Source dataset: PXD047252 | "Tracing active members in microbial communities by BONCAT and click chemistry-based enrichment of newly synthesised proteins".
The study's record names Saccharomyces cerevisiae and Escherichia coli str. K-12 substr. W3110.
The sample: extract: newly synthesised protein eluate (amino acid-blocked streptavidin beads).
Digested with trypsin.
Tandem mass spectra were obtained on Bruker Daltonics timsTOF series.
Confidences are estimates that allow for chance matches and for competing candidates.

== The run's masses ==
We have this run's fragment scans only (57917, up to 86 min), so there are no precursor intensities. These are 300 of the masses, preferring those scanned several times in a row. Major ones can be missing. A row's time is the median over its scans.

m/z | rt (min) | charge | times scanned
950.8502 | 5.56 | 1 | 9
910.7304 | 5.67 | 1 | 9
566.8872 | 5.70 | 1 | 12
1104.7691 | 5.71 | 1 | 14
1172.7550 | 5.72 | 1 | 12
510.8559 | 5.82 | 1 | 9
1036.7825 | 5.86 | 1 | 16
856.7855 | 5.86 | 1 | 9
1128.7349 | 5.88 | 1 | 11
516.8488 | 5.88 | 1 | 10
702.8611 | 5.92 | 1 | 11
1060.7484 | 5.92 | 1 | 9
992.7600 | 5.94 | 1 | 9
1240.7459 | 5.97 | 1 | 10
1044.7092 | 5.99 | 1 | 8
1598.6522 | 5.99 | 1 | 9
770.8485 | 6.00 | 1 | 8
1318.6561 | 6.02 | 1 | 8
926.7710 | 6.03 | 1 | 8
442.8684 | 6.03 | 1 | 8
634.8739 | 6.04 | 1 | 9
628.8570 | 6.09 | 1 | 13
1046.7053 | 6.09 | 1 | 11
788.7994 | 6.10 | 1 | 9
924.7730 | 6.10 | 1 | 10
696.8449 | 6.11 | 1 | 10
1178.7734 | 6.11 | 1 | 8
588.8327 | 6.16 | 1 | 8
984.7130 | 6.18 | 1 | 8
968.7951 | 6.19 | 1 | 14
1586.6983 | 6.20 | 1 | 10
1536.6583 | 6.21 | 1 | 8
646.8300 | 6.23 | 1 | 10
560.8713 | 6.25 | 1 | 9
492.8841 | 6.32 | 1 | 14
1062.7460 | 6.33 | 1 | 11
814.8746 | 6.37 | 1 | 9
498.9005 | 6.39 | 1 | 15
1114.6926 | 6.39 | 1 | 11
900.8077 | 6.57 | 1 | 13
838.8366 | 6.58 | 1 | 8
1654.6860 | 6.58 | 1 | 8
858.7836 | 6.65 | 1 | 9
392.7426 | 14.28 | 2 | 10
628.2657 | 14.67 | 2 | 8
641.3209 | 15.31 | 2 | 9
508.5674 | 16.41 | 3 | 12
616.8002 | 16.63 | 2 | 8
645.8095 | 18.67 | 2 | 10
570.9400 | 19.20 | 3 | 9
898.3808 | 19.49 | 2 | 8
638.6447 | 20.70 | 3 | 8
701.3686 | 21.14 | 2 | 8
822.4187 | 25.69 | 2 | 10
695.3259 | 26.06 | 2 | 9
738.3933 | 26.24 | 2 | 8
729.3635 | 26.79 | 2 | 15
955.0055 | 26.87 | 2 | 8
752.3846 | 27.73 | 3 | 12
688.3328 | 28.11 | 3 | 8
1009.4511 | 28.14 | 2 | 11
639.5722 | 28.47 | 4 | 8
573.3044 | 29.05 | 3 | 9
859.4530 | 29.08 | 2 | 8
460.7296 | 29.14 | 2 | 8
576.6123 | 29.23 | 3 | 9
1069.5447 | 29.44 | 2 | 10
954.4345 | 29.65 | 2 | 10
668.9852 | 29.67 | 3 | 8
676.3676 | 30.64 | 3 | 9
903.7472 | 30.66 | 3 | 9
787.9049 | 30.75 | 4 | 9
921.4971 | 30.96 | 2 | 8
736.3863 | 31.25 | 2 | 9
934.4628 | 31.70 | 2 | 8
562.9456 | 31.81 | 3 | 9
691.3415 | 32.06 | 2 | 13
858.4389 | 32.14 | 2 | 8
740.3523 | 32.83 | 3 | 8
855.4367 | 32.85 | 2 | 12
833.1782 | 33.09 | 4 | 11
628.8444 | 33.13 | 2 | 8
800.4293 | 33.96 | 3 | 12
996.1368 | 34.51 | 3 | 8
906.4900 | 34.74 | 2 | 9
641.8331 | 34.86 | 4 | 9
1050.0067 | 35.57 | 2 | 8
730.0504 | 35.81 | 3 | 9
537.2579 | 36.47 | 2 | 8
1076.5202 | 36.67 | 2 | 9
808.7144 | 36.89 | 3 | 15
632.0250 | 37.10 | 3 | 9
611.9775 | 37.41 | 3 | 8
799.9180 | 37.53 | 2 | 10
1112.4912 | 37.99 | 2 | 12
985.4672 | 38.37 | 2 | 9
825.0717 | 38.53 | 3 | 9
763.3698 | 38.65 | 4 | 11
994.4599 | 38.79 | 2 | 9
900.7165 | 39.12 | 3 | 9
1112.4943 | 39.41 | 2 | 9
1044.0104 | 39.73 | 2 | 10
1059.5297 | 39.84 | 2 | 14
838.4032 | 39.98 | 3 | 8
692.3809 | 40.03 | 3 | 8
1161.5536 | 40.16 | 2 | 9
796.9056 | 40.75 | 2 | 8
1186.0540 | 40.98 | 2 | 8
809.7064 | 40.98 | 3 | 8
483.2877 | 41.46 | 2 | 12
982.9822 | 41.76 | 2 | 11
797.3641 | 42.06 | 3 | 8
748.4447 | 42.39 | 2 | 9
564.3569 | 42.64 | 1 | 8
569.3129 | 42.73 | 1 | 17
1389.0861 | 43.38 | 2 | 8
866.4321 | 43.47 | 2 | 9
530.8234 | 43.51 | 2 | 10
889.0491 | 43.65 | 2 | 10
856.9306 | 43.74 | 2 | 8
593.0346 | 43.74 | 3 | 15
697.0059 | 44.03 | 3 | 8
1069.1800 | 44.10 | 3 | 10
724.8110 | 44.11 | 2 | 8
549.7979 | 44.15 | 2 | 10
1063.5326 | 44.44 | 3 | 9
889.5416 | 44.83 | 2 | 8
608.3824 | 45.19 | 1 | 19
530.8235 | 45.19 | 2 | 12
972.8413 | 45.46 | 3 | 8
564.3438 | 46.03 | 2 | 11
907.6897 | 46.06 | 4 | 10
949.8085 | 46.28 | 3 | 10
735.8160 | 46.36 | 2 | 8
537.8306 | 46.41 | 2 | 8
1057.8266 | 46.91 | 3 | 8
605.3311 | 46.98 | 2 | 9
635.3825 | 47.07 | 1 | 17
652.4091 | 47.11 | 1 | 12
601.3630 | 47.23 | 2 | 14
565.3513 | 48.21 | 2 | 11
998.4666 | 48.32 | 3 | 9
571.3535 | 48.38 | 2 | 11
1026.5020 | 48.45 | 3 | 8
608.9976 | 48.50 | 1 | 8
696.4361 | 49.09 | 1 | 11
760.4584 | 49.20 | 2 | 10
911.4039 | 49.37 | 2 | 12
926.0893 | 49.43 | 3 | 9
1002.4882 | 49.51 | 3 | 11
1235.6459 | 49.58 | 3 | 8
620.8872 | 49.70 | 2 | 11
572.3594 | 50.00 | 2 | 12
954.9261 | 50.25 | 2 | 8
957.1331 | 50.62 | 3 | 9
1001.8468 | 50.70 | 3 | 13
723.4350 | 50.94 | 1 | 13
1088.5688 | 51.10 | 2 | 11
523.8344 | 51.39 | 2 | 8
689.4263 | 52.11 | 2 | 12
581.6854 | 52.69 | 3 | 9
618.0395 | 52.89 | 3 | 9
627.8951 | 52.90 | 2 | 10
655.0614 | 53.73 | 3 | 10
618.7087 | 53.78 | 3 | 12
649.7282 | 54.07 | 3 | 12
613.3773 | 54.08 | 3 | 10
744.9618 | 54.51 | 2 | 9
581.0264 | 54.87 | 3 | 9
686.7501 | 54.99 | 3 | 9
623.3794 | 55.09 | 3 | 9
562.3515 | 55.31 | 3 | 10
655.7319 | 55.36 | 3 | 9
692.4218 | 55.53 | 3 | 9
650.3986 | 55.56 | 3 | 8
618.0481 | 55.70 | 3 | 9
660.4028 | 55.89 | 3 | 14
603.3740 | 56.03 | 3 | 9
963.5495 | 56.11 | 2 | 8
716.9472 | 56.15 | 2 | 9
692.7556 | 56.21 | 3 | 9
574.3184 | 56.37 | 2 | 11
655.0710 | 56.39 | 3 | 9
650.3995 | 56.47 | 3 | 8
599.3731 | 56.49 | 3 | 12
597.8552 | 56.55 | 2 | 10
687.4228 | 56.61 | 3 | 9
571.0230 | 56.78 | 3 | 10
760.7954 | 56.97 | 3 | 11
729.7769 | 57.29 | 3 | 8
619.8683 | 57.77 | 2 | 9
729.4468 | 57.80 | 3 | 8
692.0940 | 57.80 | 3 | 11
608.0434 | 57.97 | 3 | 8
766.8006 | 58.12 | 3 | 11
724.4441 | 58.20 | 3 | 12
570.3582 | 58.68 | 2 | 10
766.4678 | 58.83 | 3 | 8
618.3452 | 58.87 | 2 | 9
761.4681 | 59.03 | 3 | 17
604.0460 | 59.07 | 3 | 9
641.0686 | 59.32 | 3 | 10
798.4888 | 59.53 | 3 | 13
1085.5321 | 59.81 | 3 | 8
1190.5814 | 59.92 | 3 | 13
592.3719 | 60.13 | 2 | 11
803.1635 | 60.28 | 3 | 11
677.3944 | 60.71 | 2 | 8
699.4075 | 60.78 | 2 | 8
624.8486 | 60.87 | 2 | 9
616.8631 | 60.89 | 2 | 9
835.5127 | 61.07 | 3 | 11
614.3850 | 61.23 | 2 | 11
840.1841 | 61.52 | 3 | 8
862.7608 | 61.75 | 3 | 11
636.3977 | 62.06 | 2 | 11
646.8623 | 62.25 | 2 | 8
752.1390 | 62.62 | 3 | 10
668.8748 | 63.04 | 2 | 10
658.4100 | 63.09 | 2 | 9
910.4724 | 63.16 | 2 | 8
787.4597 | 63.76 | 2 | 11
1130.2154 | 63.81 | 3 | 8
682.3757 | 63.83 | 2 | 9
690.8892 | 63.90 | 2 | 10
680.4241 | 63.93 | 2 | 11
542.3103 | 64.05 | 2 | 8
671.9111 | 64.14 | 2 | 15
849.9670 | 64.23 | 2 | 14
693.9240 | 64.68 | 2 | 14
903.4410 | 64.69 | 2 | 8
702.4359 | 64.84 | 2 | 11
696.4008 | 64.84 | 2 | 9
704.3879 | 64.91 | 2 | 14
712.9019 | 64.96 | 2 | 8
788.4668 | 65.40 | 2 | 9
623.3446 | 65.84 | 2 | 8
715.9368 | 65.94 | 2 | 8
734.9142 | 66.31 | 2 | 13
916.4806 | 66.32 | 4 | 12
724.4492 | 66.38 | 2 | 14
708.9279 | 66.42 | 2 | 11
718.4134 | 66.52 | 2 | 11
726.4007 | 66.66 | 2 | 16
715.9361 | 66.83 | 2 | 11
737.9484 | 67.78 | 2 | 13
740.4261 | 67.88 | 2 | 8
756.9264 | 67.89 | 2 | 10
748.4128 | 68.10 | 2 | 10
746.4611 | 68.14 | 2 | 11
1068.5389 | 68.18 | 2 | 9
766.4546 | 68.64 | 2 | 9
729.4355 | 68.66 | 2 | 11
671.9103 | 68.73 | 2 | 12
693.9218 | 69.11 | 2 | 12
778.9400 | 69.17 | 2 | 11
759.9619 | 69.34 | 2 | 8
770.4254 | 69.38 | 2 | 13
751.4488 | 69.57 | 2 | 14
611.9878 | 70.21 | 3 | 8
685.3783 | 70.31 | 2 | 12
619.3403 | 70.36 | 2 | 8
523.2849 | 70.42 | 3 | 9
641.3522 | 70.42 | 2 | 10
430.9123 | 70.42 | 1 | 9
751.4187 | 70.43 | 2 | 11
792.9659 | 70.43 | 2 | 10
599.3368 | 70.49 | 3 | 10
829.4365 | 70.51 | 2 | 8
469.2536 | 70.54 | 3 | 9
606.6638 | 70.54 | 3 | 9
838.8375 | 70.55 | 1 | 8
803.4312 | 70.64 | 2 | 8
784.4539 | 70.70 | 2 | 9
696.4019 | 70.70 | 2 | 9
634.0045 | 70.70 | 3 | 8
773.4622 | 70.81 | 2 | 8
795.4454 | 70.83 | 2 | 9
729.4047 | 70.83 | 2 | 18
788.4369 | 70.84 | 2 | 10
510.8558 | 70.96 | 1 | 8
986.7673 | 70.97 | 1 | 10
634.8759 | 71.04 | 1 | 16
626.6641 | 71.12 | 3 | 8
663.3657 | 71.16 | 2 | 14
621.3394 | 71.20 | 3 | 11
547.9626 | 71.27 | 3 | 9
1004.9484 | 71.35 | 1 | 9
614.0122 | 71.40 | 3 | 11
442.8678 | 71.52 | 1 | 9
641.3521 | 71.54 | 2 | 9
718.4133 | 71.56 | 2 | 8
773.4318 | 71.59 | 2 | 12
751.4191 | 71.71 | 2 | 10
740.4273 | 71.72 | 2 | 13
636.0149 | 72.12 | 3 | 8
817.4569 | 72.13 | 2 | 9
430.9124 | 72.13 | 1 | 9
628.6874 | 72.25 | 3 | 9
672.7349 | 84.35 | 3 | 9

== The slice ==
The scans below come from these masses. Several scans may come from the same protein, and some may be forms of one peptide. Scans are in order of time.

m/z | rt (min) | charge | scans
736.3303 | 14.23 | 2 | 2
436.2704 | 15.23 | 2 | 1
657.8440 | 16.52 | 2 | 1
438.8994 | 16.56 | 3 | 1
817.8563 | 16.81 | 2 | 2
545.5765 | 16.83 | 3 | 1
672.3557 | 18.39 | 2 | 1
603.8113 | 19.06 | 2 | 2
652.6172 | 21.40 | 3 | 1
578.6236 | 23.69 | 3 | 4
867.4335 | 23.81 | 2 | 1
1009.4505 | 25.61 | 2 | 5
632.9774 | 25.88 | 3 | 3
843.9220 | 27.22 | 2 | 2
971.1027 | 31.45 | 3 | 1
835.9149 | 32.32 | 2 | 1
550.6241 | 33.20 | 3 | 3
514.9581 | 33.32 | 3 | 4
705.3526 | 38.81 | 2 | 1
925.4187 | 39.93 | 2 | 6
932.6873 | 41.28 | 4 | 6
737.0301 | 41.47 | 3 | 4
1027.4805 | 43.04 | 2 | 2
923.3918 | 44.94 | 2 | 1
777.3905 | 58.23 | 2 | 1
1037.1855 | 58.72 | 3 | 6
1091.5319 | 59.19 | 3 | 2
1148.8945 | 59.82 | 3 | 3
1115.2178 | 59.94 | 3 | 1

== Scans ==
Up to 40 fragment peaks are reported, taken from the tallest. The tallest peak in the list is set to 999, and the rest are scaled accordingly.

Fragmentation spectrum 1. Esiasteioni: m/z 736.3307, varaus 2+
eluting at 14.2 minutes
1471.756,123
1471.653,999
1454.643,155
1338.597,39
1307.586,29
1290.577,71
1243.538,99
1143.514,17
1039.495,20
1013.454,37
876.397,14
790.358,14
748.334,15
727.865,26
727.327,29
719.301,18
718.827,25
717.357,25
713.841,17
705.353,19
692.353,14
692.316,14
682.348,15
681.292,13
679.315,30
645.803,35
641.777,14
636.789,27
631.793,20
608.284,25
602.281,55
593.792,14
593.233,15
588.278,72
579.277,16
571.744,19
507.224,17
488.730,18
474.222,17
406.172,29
Best match: DLTEHQRGEHSY [very high]
What each peak is: 1471.65 parent; 1243.54 y10; 1290.58 b11; 602.28 b10^2; 1338.60 y11-H2O; 1013.45 y8; 645.80 b11^2; 406.17 y3; 727.33 parent-H2O^2; 636.79 b11-H2O^2; 571.74 y9^2; 507.22 y8^2; 748.33 y6; 876.40 y7

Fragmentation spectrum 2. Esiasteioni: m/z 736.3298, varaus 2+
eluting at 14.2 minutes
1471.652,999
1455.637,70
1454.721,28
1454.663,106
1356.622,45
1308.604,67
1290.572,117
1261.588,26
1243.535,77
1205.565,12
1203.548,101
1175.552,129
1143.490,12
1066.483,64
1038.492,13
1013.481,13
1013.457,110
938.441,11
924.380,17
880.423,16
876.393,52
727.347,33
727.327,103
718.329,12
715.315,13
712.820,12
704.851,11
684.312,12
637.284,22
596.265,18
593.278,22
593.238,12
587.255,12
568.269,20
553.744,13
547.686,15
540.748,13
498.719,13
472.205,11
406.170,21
Same precursor as scan 1 and at about the same time. Recurring here: scan 1's b11, y3, y7, y8 and y10.
Best match: DLTEHQRGEHSY [very high]
What each peak is: 1471.65 parent; 1175.55 a10; 1290.57 b11; 1013.46 y8; 727.33 parent-H2O^2; 1203.55 b10; 1243.54 y10; 1066.48 b9; 876.39 y7; 1356.62 y11; 637.28 b11-NH3^2; 593.28 b10-H2O^2; 406.17 y3; 568.27 a5; 596.27 b5; 880.42 b7; 1038.49 a9; 498.72 y8-NH3^2

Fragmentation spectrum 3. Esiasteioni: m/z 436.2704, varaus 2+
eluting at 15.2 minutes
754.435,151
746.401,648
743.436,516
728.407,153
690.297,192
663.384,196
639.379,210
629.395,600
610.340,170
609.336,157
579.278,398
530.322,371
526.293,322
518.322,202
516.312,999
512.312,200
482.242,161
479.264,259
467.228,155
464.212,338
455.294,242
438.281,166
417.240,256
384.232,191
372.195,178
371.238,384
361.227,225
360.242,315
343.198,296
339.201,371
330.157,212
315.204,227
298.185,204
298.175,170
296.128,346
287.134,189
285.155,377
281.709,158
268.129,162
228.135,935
Best match: KNIGVNVK [very high]
What each peak is: 516.31 y5; 629.40 y6; 743.44 y7; 285.16 NIG internal; 339.20 b3-NH3; 343.20 y3-NH3; 315.20 y6^2; 512.31 b5; 609.34 b6-NH3

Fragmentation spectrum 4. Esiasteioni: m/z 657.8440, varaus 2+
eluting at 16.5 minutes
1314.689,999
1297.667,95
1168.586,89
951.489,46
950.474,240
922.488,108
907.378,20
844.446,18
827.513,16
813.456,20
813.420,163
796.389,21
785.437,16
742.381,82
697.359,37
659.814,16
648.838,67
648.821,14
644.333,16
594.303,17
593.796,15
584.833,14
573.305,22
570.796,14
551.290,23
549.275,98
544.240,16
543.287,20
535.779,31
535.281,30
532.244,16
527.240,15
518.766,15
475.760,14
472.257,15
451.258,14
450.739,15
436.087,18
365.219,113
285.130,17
Best match: RISDAAQAHFAK [very high]
What each peak is: 1314.69 parent; 950.47 b9; 813.42 b8; 365.22 y3; 922.49 a9; 549.28 b10^2; 1168.59 b11; 742.38 b7; 648.84 parent-H2O^2; 573.31 y5; 796.39 b8-NH3; 543.29 b5; 472.26 b4; 570.80 y11-H2O^2

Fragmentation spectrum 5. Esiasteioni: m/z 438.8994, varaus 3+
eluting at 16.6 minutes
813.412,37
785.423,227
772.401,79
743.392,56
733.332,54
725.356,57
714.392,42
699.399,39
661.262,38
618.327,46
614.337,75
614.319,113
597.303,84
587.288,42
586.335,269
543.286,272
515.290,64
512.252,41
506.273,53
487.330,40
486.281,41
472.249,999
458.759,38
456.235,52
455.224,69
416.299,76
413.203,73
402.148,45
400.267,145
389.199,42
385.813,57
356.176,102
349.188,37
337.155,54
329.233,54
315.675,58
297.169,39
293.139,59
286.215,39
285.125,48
Best match: RISDAAQAHFAK [low]
What each peak is: 472.25 b4; 543.29 b5; 614.32 b6; 772.40 y7; 455.22 b4-NH3; 515.29 a5; 725.36 b7-NH3; 337.16 QAH internal; 813.41 b8

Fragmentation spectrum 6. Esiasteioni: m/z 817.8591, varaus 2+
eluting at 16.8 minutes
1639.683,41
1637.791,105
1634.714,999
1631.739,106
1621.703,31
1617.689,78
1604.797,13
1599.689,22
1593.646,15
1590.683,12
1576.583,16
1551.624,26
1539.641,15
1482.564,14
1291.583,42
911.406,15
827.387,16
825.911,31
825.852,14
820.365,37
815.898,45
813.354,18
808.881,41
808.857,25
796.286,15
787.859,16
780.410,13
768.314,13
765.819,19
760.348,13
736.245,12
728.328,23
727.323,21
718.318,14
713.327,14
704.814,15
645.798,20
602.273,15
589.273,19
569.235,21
Compared with scan 1, the neutral mass is about 163.06 Da heavier. Shared peaks include scan 1's b10^2 and b11^2. Shifted by that mass: scan 1's y3 to 569.24 (y4 here), y6 to 911.41 (y7 here).
Best match: DLTEHQRGEHSYY [high]
What each peak is: 1634.71 parent; 808.86 parent-H2O^2; 727.32 b12^2; 569.24 y4; 645.80 b11^2; 602.27 b10^2; 911.41 y7; 718.32 b12-H2O^2; 760.35 y12^2

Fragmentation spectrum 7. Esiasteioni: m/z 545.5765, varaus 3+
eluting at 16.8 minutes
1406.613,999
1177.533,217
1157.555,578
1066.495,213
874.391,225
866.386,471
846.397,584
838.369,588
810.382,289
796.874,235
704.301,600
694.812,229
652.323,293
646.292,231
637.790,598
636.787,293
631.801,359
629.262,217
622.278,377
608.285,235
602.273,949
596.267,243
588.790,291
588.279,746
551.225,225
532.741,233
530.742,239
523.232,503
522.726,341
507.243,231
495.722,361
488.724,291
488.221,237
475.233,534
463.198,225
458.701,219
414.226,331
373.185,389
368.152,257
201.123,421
Relative to scan 2, this peptide measures about 163.06 Da heavier. Recurring here: that scan's b5 and b9. Moved by the same mass: scan 2's y10 to 1406.61 (y11 here).
Best match: DLTEHQRGEHSYY [high]
What each peak is: 1406.61 y11; 602.27 b10^2; 201.12 a2; 636.79 b11-H2O^2; 596.27 b5; 694.81 y11-H2O^2; 551.23 y4-H2O; 1066.50 b9

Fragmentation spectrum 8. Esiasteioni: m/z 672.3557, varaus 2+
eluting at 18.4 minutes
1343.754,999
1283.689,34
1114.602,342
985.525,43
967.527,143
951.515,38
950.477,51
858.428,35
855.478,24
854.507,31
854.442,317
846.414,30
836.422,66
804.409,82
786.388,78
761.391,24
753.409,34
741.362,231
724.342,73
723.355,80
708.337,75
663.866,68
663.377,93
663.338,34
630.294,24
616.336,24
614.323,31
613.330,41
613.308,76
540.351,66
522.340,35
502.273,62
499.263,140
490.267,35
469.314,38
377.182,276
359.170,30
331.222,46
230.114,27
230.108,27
Best match: TQFIIQNHSQK [very high]
What each peak is: 1114.60 y9; 854.44 y7; 377.18 b3; 741.36 y6; 967.53 y8; 499.26 y4; 723.36 y6-H2O; 613.31 y5; 724.34 y6-NH3; 490.27 b4; 359.17 b3-H2O; 230.11 b2

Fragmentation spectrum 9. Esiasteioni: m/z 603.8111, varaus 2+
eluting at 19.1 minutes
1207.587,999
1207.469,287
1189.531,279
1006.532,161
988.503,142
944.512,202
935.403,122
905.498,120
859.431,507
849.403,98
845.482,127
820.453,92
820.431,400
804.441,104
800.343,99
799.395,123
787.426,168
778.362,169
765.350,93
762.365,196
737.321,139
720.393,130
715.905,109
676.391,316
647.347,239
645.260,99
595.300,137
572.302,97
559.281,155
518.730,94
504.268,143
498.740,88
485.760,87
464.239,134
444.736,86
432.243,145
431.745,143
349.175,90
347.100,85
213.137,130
Best match: AETTQLVTDTK [very high]
What each peak is: 676.39 y6; 787.43 y7-NH3; 1006.53 y9; 559.28 y10-H2O^2; 595.30 parent-NH3^2; 464.24 y4; 905.50 y8; 804.44 y7; 444.74 y8-NH3^2

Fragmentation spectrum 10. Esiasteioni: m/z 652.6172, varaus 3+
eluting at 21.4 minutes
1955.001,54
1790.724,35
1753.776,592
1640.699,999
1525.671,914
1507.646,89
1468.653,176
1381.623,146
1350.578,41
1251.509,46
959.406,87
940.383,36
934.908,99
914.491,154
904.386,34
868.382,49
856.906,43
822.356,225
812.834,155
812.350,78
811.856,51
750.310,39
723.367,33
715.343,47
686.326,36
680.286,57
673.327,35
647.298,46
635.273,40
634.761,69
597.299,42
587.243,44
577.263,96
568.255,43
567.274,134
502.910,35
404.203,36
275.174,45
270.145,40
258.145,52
Best match: SDLDGSIDAREDDYEQK [very high]
What each peak is: 1640.70 y14; 1525.67 y13; 1753.78 y15; 1468.65 y12; 1381.62 y11; 567.27 y4; 934.91 y16^2; 577.26 y9^2; 1507.65 y13-H2O; 812.35 y14-NH3^2; 634.76 y10^2; 258.15 y2-NH3; 811.86 y14-H2O^2; 868.38 y15-H2O^2; 1251.51 y10-NH3; 275.17 y2; 568.26 y9-H2O^2

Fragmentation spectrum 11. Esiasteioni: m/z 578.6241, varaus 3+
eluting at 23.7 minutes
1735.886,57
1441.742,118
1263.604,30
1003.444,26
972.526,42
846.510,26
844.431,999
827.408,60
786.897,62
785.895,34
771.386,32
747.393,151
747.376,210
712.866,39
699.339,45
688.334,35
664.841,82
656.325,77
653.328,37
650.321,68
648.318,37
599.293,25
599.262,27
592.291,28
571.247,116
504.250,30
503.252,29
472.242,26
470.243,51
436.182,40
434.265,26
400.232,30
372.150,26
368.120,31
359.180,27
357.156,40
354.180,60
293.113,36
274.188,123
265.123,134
Best match: YEINNQKPPFNDVR [very high]
What each peak is: 844.43 y7; 747.38 y6; 265.12 a2; 274.19 y2; 1441.74 y12; 571.25 PPFND internal; 664.84 y11^2; 656.33 y11-NH3^2; 650.32 y5; 827.41 y7-NH3; 972.53 y8; 712.87 y12-NH3^2; 293.11 b2; 785.90 y13^2; 771.39 b13-H2O^2; 503.25 y4; 599.29 y10-NH3^2

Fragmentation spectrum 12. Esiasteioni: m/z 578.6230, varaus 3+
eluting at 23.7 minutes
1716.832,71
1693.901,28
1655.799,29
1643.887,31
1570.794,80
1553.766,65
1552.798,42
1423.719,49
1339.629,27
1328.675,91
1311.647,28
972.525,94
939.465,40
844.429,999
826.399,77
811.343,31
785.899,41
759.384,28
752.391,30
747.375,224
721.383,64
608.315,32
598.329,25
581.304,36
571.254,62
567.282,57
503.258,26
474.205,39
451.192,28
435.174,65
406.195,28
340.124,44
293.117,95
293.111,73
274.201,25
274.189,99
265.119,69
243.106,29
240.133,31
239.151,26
The same precursor as scan 11 and at about the same time. The peaks in common include that scan's b2, y2, y4, y6, y7, y8 and y13^2.
Best match: YEINNQKPPFNDVR [very high]
What each peak is: 844.43 y7; 747.38 y6; 274.19 y2; 972.53 y8; 1328.68 y11; 1570.79 y13; 293.11 b2; 265.12 a2; 1553.77 y13-NH3; 721.38 y12^2; 571.25 PPFND internal; 1423.72 y12-H2O; 1552.80 y13-H2O; 785.90 y13^2; 243.11 NQ internal; 406.20 b3; 1311.65 y11-NH3; 503.26 y4

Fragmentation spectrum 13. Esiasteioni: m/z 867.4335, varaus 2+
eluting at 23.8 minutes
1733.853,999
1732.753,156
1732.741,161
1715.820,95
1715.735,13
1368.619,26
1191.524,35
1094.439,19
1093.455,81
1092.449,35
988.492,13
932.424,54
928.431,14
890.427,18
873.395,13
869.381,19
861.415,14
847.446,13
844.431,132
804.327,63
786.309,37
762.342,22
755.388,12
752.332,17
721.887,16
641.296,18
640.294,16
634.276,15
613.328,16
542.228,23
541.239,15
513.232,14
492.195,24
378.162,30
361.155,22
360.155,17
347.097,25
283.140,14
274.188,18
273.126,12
Best match: YEINNQKPPFNDVR [moderate]
What each peak is: 1733.85 parent; 844.43 y7; 762.34 b6; 890.43 b7; 274.19 y2; 634.28 b5; 873.40 b7-NH3

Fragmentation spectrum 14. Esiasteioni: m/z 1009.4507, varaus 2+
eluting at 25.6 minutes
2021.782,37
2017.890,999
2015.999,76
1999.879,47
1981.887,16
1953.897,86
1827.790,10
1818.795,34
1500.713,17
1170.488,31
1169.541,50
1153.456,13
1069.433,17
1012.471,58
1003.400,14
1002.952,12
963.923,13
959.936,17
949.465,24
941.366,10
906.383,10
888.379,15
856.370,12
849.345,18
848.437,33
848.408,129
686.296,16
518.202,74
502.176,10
Best match: AQGNM(ox)PAYGYTPPYTDGAK [high]
What each peak is: 2017.89 parent; 848.41 y8; 518.20 b5; 1169.54 y11; 1818.80 y17; 1170.49 b11; 949.47 y9; 849.35 b8; 1069.43 b10; 1500.71 y14; 686.30 b7; 888.38 b9-H2O; 1153.46 b11-NH3; 906.38 b9

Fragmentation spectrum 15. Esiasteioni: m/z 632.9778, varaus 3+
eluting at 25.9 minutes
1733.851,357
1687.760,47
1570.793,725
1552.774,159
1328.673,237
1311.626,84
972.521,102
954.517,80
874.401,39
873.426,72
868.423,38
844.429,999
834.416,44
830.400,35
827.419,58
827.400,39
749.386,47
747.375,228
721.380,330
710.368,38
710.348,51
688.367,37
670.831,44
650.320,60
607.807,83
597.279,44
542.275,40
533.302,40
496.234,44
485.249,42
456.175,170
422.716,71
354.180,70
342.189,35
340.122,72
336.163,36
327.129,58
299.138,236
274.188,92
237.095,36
Against scan 11, the neutral mass is about 163.06 Da heavier. The peaks in common include scan 11's y2, y5, y6, y7 and y8. Moved by the same mass: scan 11's b2 to 456.18 (b3 here).
Best match: YYEINNQKPPFNDVR [very high]
What each peak is: 844.43 y7; 1570.79 y13; 1733.85 y14; 721.38 y12^2; 1328.67 y11; 299.14 a2; 747.38 y6; 456.18 b3; 1552.77 y13-H2O; 972.52 y8; 274.19 y2; 1311.63 y11-NH3; 607.81 y10^2; 954.52 y8-H2O; 422.72 y7^2; 650.32 y5; 327.13 b2; 485.25 y4-H2O; 542.28 y9-NH3^2; 827.40 y7-NH3

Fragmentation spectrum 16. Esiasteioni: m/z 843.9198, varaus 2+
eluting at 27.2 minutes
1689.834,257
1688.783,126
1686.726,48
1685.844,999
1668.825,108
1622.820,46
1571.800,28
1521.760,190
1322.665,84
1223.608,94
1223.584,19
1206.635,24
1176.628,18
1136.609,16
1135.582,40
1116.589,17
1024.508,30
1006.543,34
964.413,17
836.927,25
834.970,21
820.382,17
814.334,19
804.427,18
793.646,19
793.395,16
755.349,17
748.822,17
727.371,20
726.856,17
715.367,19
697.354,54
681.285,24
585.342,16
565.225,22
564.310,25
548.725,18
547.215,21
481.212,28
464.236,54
Best match: AYVM(ox)AETTQLVTDTK [high]
What each peak is: 1223.61 b11; 464.24 y4; 1135.58 y10; 1006.54 y9; 481.21 b4; 1206.64 y11; 681.29 b6; 726.86 y13^2

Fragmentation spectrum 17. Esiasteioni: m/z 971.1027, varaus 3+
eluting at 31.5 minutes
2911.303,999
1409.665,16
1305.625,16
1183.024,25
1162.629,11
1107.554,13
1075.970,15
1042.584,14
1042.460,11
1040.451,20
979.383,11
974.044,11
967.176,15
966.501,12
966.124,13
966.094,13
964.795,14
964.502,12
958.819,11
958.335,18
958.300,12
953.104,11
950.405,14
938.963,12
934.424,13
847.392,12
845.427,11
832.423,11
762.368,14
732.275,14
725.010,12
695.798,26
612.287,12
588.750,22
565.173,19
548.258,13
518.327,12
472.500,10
Best match: ISGEEDRYSHTDLWDFQANVEGSQK [high]
What each peak is: 2911.30 parent; 695.80 b12^2; 1040.45 b17^2; 1075.97 b18^2; 950.41 b8; 1107.55 y10; 548.26 y5; 832.42 y8

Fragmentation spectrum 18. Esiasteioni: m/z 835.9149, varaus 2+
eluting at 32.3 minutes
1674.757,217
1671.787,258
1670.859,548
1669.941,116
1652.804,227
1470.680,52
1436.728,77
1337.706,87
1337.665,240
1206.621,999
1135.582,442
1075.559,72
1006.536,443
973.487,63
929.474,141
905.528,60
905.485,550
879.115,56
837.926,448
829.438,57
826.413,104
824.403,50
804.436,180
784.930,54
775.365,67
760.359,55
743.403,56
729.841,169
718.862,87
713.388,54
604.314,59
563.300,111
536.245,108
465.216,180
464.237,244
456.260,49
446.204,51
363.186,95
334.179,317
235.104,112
Relative to scan 16, this peptide measures about 16.01 Da lighter. The peaks in common include that scan's y4, y9, y10 and y11. Moved by the same mass, divided by the ion's charge: that scan's y13^2 to 718.86.
Best match: AYVMAETTQLVTDTK [very high]
What each peak is: 1206.62 y11; 905.49 y8; 1006.54 y9; 1135.58 y10; 334.18 b3; 464.24 y4; 1337.67 y12; 465.22 b4; 804.44 y7; 235.10 b2; 563.30 y5; 536.25 b5; 363.19 y3; 718.86 y13^2; 1436.73 y13

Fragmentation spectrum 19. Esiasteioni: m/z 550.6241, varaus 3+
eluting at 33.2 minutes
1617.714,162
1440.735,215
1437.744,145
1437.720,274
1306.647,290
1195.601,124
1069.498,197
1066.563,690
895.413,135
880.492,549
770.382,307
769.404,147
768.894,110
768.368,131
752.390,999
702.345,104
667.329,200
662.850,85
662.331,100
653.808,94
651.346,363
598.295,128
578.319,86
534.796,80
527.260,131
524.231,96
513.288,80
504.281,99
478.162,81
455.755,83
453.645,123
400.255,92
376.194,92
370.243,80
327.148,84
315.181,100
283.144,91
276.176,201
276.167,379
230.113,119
Best match: LVNQEWKTFLDTR [very high]
What each peak is: 752.39 y6; 1066.56 y8; 880.49 y7; 276.17 y2; 651.35 y5; 770.38 b6; 1306.65 y10-NH3; 1437.72 y11; 1195.60 y9; 768.89 y12^2; 315.18 WK internal; 662.33 y10^2; 504.28 y4

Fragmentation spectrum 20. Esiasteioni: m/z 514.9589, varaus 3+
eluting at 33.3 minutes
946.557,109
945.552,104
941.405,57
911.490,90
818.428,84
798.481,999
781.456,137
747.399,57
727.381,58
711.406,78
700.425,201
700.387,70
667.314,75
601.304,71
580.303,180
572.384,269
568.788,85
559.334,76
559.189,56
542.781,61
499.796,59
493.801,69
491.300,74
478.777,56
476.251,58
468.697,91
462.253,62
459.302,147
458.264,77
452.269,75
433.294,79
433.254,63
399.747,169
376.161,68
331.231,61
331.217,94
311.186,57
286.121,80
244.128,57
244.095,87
Best match: QLLNEFPELKGVR [high]
What each peak is: 798.48 y7; 572.38 y5; 580.30 b5-H2O; 399.75 y7^2; 459.30 y4; 781.46 y7-NH3; 946.56 y8+i; 945.55 y8; 727.38 b6-H2O

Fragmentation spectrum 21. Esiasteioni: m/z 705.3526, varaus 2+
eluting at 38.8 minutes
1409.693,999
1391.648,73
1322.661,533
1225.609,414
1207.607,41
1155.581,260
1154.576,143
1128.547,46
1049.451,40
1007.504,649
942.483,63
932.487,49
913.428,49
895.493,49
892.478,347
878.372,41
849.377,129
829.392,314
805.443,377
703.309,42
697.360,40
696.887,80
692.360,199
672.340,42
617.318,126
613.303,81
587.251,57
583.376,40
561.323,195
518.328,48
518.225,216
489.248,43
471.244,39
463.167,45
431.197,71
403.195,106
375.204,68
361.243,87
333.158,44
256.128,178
Best match: SPAFDSIMAETLK [very high]
What each peak is: 1409.69 parent; 1007.50 y9; 1322.66 y12; 1225.61 y11; 805.44 y7; 892.48 y8; 518.23 b5; 692.36 y6; 561.32 y5; 256.13 b3; 1154.58 y10; 849.38 b8; 403.20 b4; 361.24 y3; 613.30 y11^2; 375.20 a4; 587.25 b6-H2O; 1207.61 y11-H2O; 1049.45 b10

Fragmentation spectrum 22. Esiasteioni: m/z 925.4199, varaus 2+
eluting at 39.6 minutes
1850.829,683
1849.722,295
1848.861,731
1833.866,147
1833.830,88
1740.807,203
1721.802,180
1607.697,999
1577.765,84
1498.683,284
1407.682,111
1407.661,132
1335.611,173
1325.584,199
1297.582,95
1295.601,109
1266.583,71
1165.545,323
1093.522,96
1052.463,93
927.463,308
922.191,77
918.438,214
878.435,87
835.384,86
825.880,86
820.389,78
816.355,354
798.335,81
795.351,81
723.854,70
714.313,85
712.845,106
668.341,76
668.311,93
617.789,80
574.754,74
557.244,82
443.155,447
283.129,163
Best match: EIPDEVHVDPYLC(cam)TY [moderate]
What each peak is: 1607.70 y13; 443.16 y3; 816.36 y6; 283.13 y2; 1407.68 b12; 825.88 b14-H2O^2; 795.35 y13-H2O^2; 798.34 y6-H2O; 820.39 b7; 1266.58 y10

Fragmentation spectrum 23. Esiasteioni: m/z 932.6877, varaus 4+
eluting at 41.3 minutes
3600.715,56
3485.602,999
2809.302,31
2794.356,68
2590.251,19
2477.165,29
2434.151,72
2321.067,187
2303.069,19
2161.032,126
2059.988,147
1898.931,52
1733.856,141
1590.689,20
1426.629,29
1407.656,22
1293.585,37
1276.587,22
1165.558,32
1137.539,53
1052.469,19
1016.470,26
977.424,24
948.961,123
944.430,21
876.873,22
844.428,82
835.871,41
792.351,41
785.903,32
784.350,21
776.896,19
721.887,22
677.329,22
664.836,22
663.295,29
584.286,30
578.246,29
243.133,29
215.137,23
Compared with scan 11, the neutral mass is about 1993.87 Da heavier. The peaks in common include that scan's y7, y11^2 and y13^2.
Best match: EIPDEVHVDPYLC(cam)TYYYEINNQKPPFNDVR [high]
What each peak is: 3485.60 y28; 2321.07 y18; 2059.99 y16; 1733.86 y14; 2161.03 y17; 948.96 y15^2; 844.43 y7; 2434.15 y19; 785.90 y13^2; 2809.30 y22; 243.13 b2; 1016.47 b9-H2O; 215.14 a2; 664.84 y11^2; 1276.59 b11-H2O; 1407.66 b12; 784.35 b13^2; 2303.07 y18-H2O; 776.90 y13-H2O^2

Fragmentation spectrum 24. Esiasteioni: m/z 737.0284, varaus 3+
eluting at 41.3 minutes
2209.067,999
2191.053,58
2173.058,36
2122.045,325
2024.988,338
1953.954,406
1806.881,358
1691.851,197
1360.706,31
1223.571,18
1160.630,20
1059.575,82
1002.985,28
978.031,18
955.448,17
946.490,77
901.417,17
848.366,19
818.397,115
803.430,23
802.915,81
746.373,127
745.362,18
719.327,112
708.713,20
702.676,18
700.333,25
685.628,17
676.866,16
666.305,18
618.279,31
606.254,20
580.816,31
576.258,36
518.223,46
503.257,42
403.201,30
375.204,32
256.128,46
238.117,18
Compared with scan 21, this peptide measures about 799.37 Da heavier. The peaks in common include scan 21's b3, b4 and b5. Moved by the same mass: that scan's y3 to 1160.63 (y10 here), y5 to 1360.71 (y12 here), y8 to 1691.85 (y15 here), y9 to 1806.88 (y16 here), y10 to 1953.95 (y17 here).
Best match: SPAFDSIMAETLKVTDEAQR [very high]
What each peak is: 2209.07 parent; 1953.95 y17; 1806.88 y16; 2024.99 y18; 2122.05 y19; 1691.85 y15; 746.37 y13^2; 818.40 y7; 719.33 y6; 1059.58 y9; 802.92 y14^2; 946.49 y8; 256.13 b3; 518.22 b5; 503.26 y4; 375.20 a4; 1360.71 y12; 580.82 y10^2; 618.28 y5; 403.20 b4; 700.33 b7-H2O; 1160.63 y10; 238.12 b3-H2O

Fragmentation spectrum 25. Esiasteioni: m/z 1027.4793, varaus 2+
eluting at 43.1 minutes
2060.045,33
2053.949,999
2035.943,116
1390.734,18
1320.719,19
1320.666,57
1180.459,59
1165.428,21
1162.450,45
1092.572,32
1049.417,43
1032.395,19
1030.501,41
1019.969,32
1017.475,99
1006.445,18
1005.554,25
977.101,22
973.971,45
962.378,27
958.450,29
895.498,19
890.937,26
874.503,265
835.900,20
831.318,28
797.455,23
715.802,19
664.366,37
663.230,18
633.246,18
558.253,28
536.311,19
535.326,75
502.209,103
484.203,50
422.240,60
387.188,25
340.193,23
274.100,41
Best match: SGEIDMTNNSMPIELFQK [very high]
What each peak is: 2053.95 parent; 874.50 y7; 502.21 b5; 535.33 y4; 422.24 y3; 1180.46 b11; 1320.67 y11; 484.20 b5-H2O; 1162.45 b11-H2O; 1049.42 b10; 274.10 b3; 664.37 y5; 1092.57 y9; 831.32 b8-NH3; 962.38 b9; 890.94 y15^2; 387.19 b4; 1005.55 y8; 1032.40 b10-NH3; 633.25 b6

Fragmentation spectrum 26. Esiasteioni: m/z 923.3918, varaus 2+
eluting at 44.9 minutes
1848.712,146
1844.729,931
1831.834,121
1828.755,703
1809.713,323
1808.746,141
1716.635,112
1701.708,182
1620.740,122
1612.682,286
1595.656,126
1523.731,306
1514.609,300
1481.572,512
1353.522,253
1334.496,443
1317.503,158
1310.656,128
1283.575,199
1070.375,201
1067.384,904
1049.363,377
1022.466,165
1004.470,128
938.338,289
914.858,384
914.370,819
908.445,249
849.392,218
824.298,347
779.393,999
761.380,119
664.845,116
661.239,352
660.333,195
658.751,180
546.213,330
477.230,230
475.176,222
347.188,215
Best match: AGWC(cam)ADYNEPTSFLNT [very high]
What each peak is: 779.39 y7; 1067.38 b9; 914.37 parent-H2O^2; 1481.57 b13-H2O; 1334.50 b12-H2O; 1049.36 b9-H2O; 661.24 b6; 824.30 b7; 546.21 b5; 1514.61 y13-NH3; 938.34 b8; 1612.68 b14; 908.45 y8; 477.23 y4-NH3; 475.18 b4; 347.19 y3; 660.33 PTSFLN internal; 1022.47 y9; 1004.47 y9-H2O; 1595.66 b14-NH3; 761.38 y7-H2O

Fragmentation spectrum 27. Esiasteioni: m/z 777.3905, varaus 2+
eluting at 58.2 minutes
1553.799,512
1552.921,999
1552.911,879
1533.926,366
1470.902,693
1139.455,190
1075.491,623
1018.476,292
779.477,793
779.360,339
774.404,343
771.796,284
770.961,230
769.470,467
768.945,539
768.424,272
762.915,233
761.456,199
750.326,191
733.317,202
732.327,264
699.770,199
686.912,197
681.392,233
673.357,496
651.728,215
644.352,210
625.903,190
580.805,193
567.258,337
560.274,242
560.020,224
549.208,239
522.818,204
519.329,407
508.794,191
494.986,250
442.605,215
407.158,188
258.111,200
Best match: VSLMEITEDGYAIL [high]
What each peak is: 1075.49 b10; 673.36 b6; 774.40 b7; 1018.48 b9; 560.27 b5

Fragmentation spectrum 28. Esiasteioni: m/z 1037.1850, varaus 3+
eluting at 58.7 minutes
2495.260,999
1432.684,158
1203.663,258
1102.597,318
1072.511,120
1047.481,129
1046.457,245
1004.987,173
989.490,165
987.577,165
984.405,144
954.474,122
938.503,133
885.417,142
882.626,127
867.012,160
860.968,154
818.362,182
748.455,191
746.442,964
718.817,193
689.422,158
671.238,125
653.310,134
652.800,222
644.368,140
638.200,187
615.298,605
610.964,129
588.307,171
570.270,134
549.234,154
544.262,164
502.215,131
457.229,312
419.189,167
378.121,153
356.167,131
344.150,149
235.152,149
Best match: VDELSAPYLEDAEIDFVTDQLGSQLTLK [high]
What each peak is: 2495.26 y22; 746.44 y7; 615.30 b6; 1102.60 y10; 457.23 b4; 1203.66 y11; 987.58 y9; 544.26 b5; 689.42 y6; 344.15 b3

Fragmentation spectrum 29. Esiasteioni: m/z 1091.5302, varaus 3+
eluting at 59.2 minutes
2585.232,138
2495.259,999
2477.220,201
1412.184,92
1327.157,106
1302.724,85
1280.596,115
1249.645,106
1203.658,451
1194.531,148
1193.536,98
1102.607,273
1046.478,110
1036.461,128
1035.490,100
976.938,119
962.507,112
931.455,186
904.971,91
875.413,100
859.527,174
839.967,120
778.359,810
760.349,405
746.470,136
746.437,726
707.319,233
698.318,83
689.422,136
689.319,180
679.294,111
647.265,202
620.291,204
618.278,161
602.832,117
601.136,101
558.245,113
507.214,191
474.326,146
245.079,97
Relative to scan 28, this peptide measures about 163.04 Da heavier. The peaks in common include that scan's y6, y7, y10, y11 and y22.
Best match: YVDELSAPYLEDAEIDFVTDQLGSQLTLK [high]
What each peak is: 2495.26 y22; 778.36 b7; 746.44 y7; 1203.66 y11; 760.35 b7-H2O; 1102.61 y10; 707.32 b6; 620.29 b5; 2477.22 y22-H2O; 507.21 b4; 689.32 b6-H2O; 859.53 y8; 618.28 PYLED internal; 474.33 y4; 689.42 y6; 1280.60 b11; 1327.16 y24^2; 875.41 b8; 1302.72 y12

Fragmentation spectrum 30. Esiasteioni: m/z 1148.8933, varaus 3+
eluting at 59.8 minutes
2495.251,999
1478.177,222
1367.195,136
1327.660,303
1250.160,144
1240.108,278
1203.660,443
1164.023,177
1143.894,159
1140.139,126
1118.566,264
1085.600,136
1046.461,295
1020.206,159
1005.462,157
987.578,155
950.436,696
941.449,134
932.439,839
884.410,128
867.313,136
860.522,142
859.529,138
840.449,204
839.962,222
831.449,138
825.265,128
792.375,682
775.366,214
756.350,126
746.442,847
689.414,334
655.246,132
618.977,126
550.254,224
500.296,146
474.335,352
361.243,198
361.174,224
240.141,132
Relative to scan 29, this peptide measures about 172.09 Da heavier. The peaks in common include that scan's y4, y6, y7, y8, y11 and y22. Shifted by that mass: scan 29's b5 to 792.38 (b7 here), b7 to 950.44 (b9 here).
Best match: TAYVDELSAPYLEDAEIDFVTDQLGSQLTLK [high]
What each peak is: 2495.25 y22; 746.44 y7; 932.44 b9-H2O; 950.44 b9; 792.38 b7; 1203.66 y11; 474.34 y4; 689.41 y6; 550.25 b5; 361.24 y3; 987.58 y9; 859.53 y8; 1085.60 y10-NH3

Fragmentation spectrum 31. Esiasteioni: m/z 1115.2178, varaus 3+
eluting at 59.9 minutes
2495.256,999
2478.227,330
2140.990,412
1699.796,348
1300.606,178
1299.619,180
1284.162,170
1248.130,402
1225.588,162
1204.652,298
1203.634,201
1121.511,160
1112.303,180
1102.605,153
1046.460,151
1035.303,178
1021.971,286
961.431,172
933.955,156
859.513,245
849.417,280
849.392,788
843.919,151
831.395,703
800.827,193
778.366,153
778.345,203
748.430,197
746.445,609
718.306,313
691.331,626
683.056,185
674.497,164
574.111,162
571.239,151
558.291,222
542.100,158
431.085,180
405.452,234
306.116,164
Compared with scan 29, this peptide measures about 71.06 Da heavier. The peaks in common include that scan's y7, y8, y10, y11 and y22. Shifted by that mass: scan 29's b6 to 778.37 (b7 here).
Best match: AYVDELSAPYLEDAEIDFVTDQLGSQLTLK [low]
What each peak is: 2495.26 y22; 849.39 b8; 831.40 b8-H2O; 691.33 b6; 746.45 y7; 2140.99 b19; 1248.13 y22^2; 2478.23 y22-NH3; 859.51 y8; 1203.63 y11; 778.37 b7; 1102.61 y10

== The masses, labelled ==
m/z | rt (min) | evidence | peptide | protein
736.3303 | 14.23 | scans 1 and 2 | DLTEHQRGEHSY | nfuA
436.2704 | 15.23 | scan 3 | KNIGVNVK | oppA
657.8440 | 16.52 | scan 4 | RISDAAQAHFAK | nfuA
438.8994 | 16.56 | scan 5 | RISDAAQAHFAK (only a guess) | nfuA, if the peptide is right
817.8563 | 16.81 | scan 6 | DLTEHQRGEHSYY | nfuA
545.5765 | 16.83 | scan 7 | DLTEHQRGEHSYY | nfuA
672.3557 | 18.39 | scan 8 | TQFIIQNHSQK | efeO
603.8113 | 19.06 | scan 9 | AETTQLVTDTK | efeO
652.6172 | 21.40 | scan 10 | SDLDGSIDAREDDYEQK | efeO
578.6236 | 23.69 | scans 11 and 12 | YEINNQKPPFNDVR | oppA
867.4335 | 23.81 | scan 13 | YEINNQKPPFNDVR (uncertain) | oppA, if the peptide is right
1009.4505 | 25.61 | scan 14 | AQGNM(ox)PAYGYTPPYTDGAK | oppA
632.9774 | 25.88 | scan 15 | YYEINNQKPPFNDVR | oppA
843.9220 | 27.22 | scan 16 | AYVM(ox)AETTQLVTDTK | efeO
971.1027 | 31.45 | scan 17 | ISGEEDRYSHTDLWDFQANVEGSQK | efeO
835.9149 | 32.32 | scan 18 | AYVMAETTQLVTDTK | efeO
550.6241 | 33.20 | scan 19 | LVNQEWKTFLDTR | oppA
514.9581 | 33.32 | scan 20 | QLLNEFPELKGVR | nfuA
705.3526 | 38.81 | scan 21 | SPAFDSIMAETLK | oppA
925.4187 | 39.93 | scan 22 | EIPDEVHVDPYLC(cam)TY (uncertain) | oppA, if the peptide is right
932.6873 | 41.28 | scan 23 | EIPDEVHVDPYLC(cam)TYYYEINNQKPPFNDVR | oppA
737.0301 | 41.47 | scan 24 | SPAFDSIMAETLKVTDEAQR | oppA
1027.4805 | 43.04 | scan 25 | SGEIDMTNNSMPIELFQK | oppA
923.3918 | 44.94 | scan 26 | AGWC(cam)ADYNEPTSFLNT | oppA
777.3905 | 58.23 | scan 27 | VSLMEITEDGYAIL | nfuA
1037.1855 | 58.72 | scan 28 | VDELSAPYLEDAEIDFVTDQLGSQLTLK | nfuA
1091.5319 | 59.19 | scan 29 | YVDELSAPYLEDAEIDFVTDQLGSQLTLK | nfuA
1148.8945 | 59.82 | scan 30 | TAYVDELSAPYLEDAEIDFVTDQLGSQLTLK | nfuA
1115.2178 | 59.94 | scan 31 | AYVDELSAPYLEDAEIDFVTDQLGSQLTLK (uncertain) | nfuA, if the peptide is right

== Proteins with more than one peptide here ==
- Scans 1, 2, 4, 6, 7, 20, 27, 28, 29 and 30: 8 peptides of Fe/S biogenesis protein NfuA (nfuA, P63022). These scans cover residues 3-14, 62-92, 130-143 and 166-191 of its 191 residues. Scans 5 and 31 may belong here too.
- Scans 3, 11, 12, 14, 15, 19, 21, 23, 24, 25 and 26: 10 peptides of Periplasmic oligopeptide-binding protein OppA (oppA, P23843). These scans cover residues 264-281, 285-314, 334-352, 410-430, 440-455 and 469-488 of its 543 residues. Scans 13 and 22 may belong here too.
- Scans 8, 9, 10, 16, 17 and 18: 5 peptides of Iron uptake system component EfeO (efeO, Q8XAS6). These scans cover residues 53-63, 141-155, 191-207 and 276-300 of its 375 residues.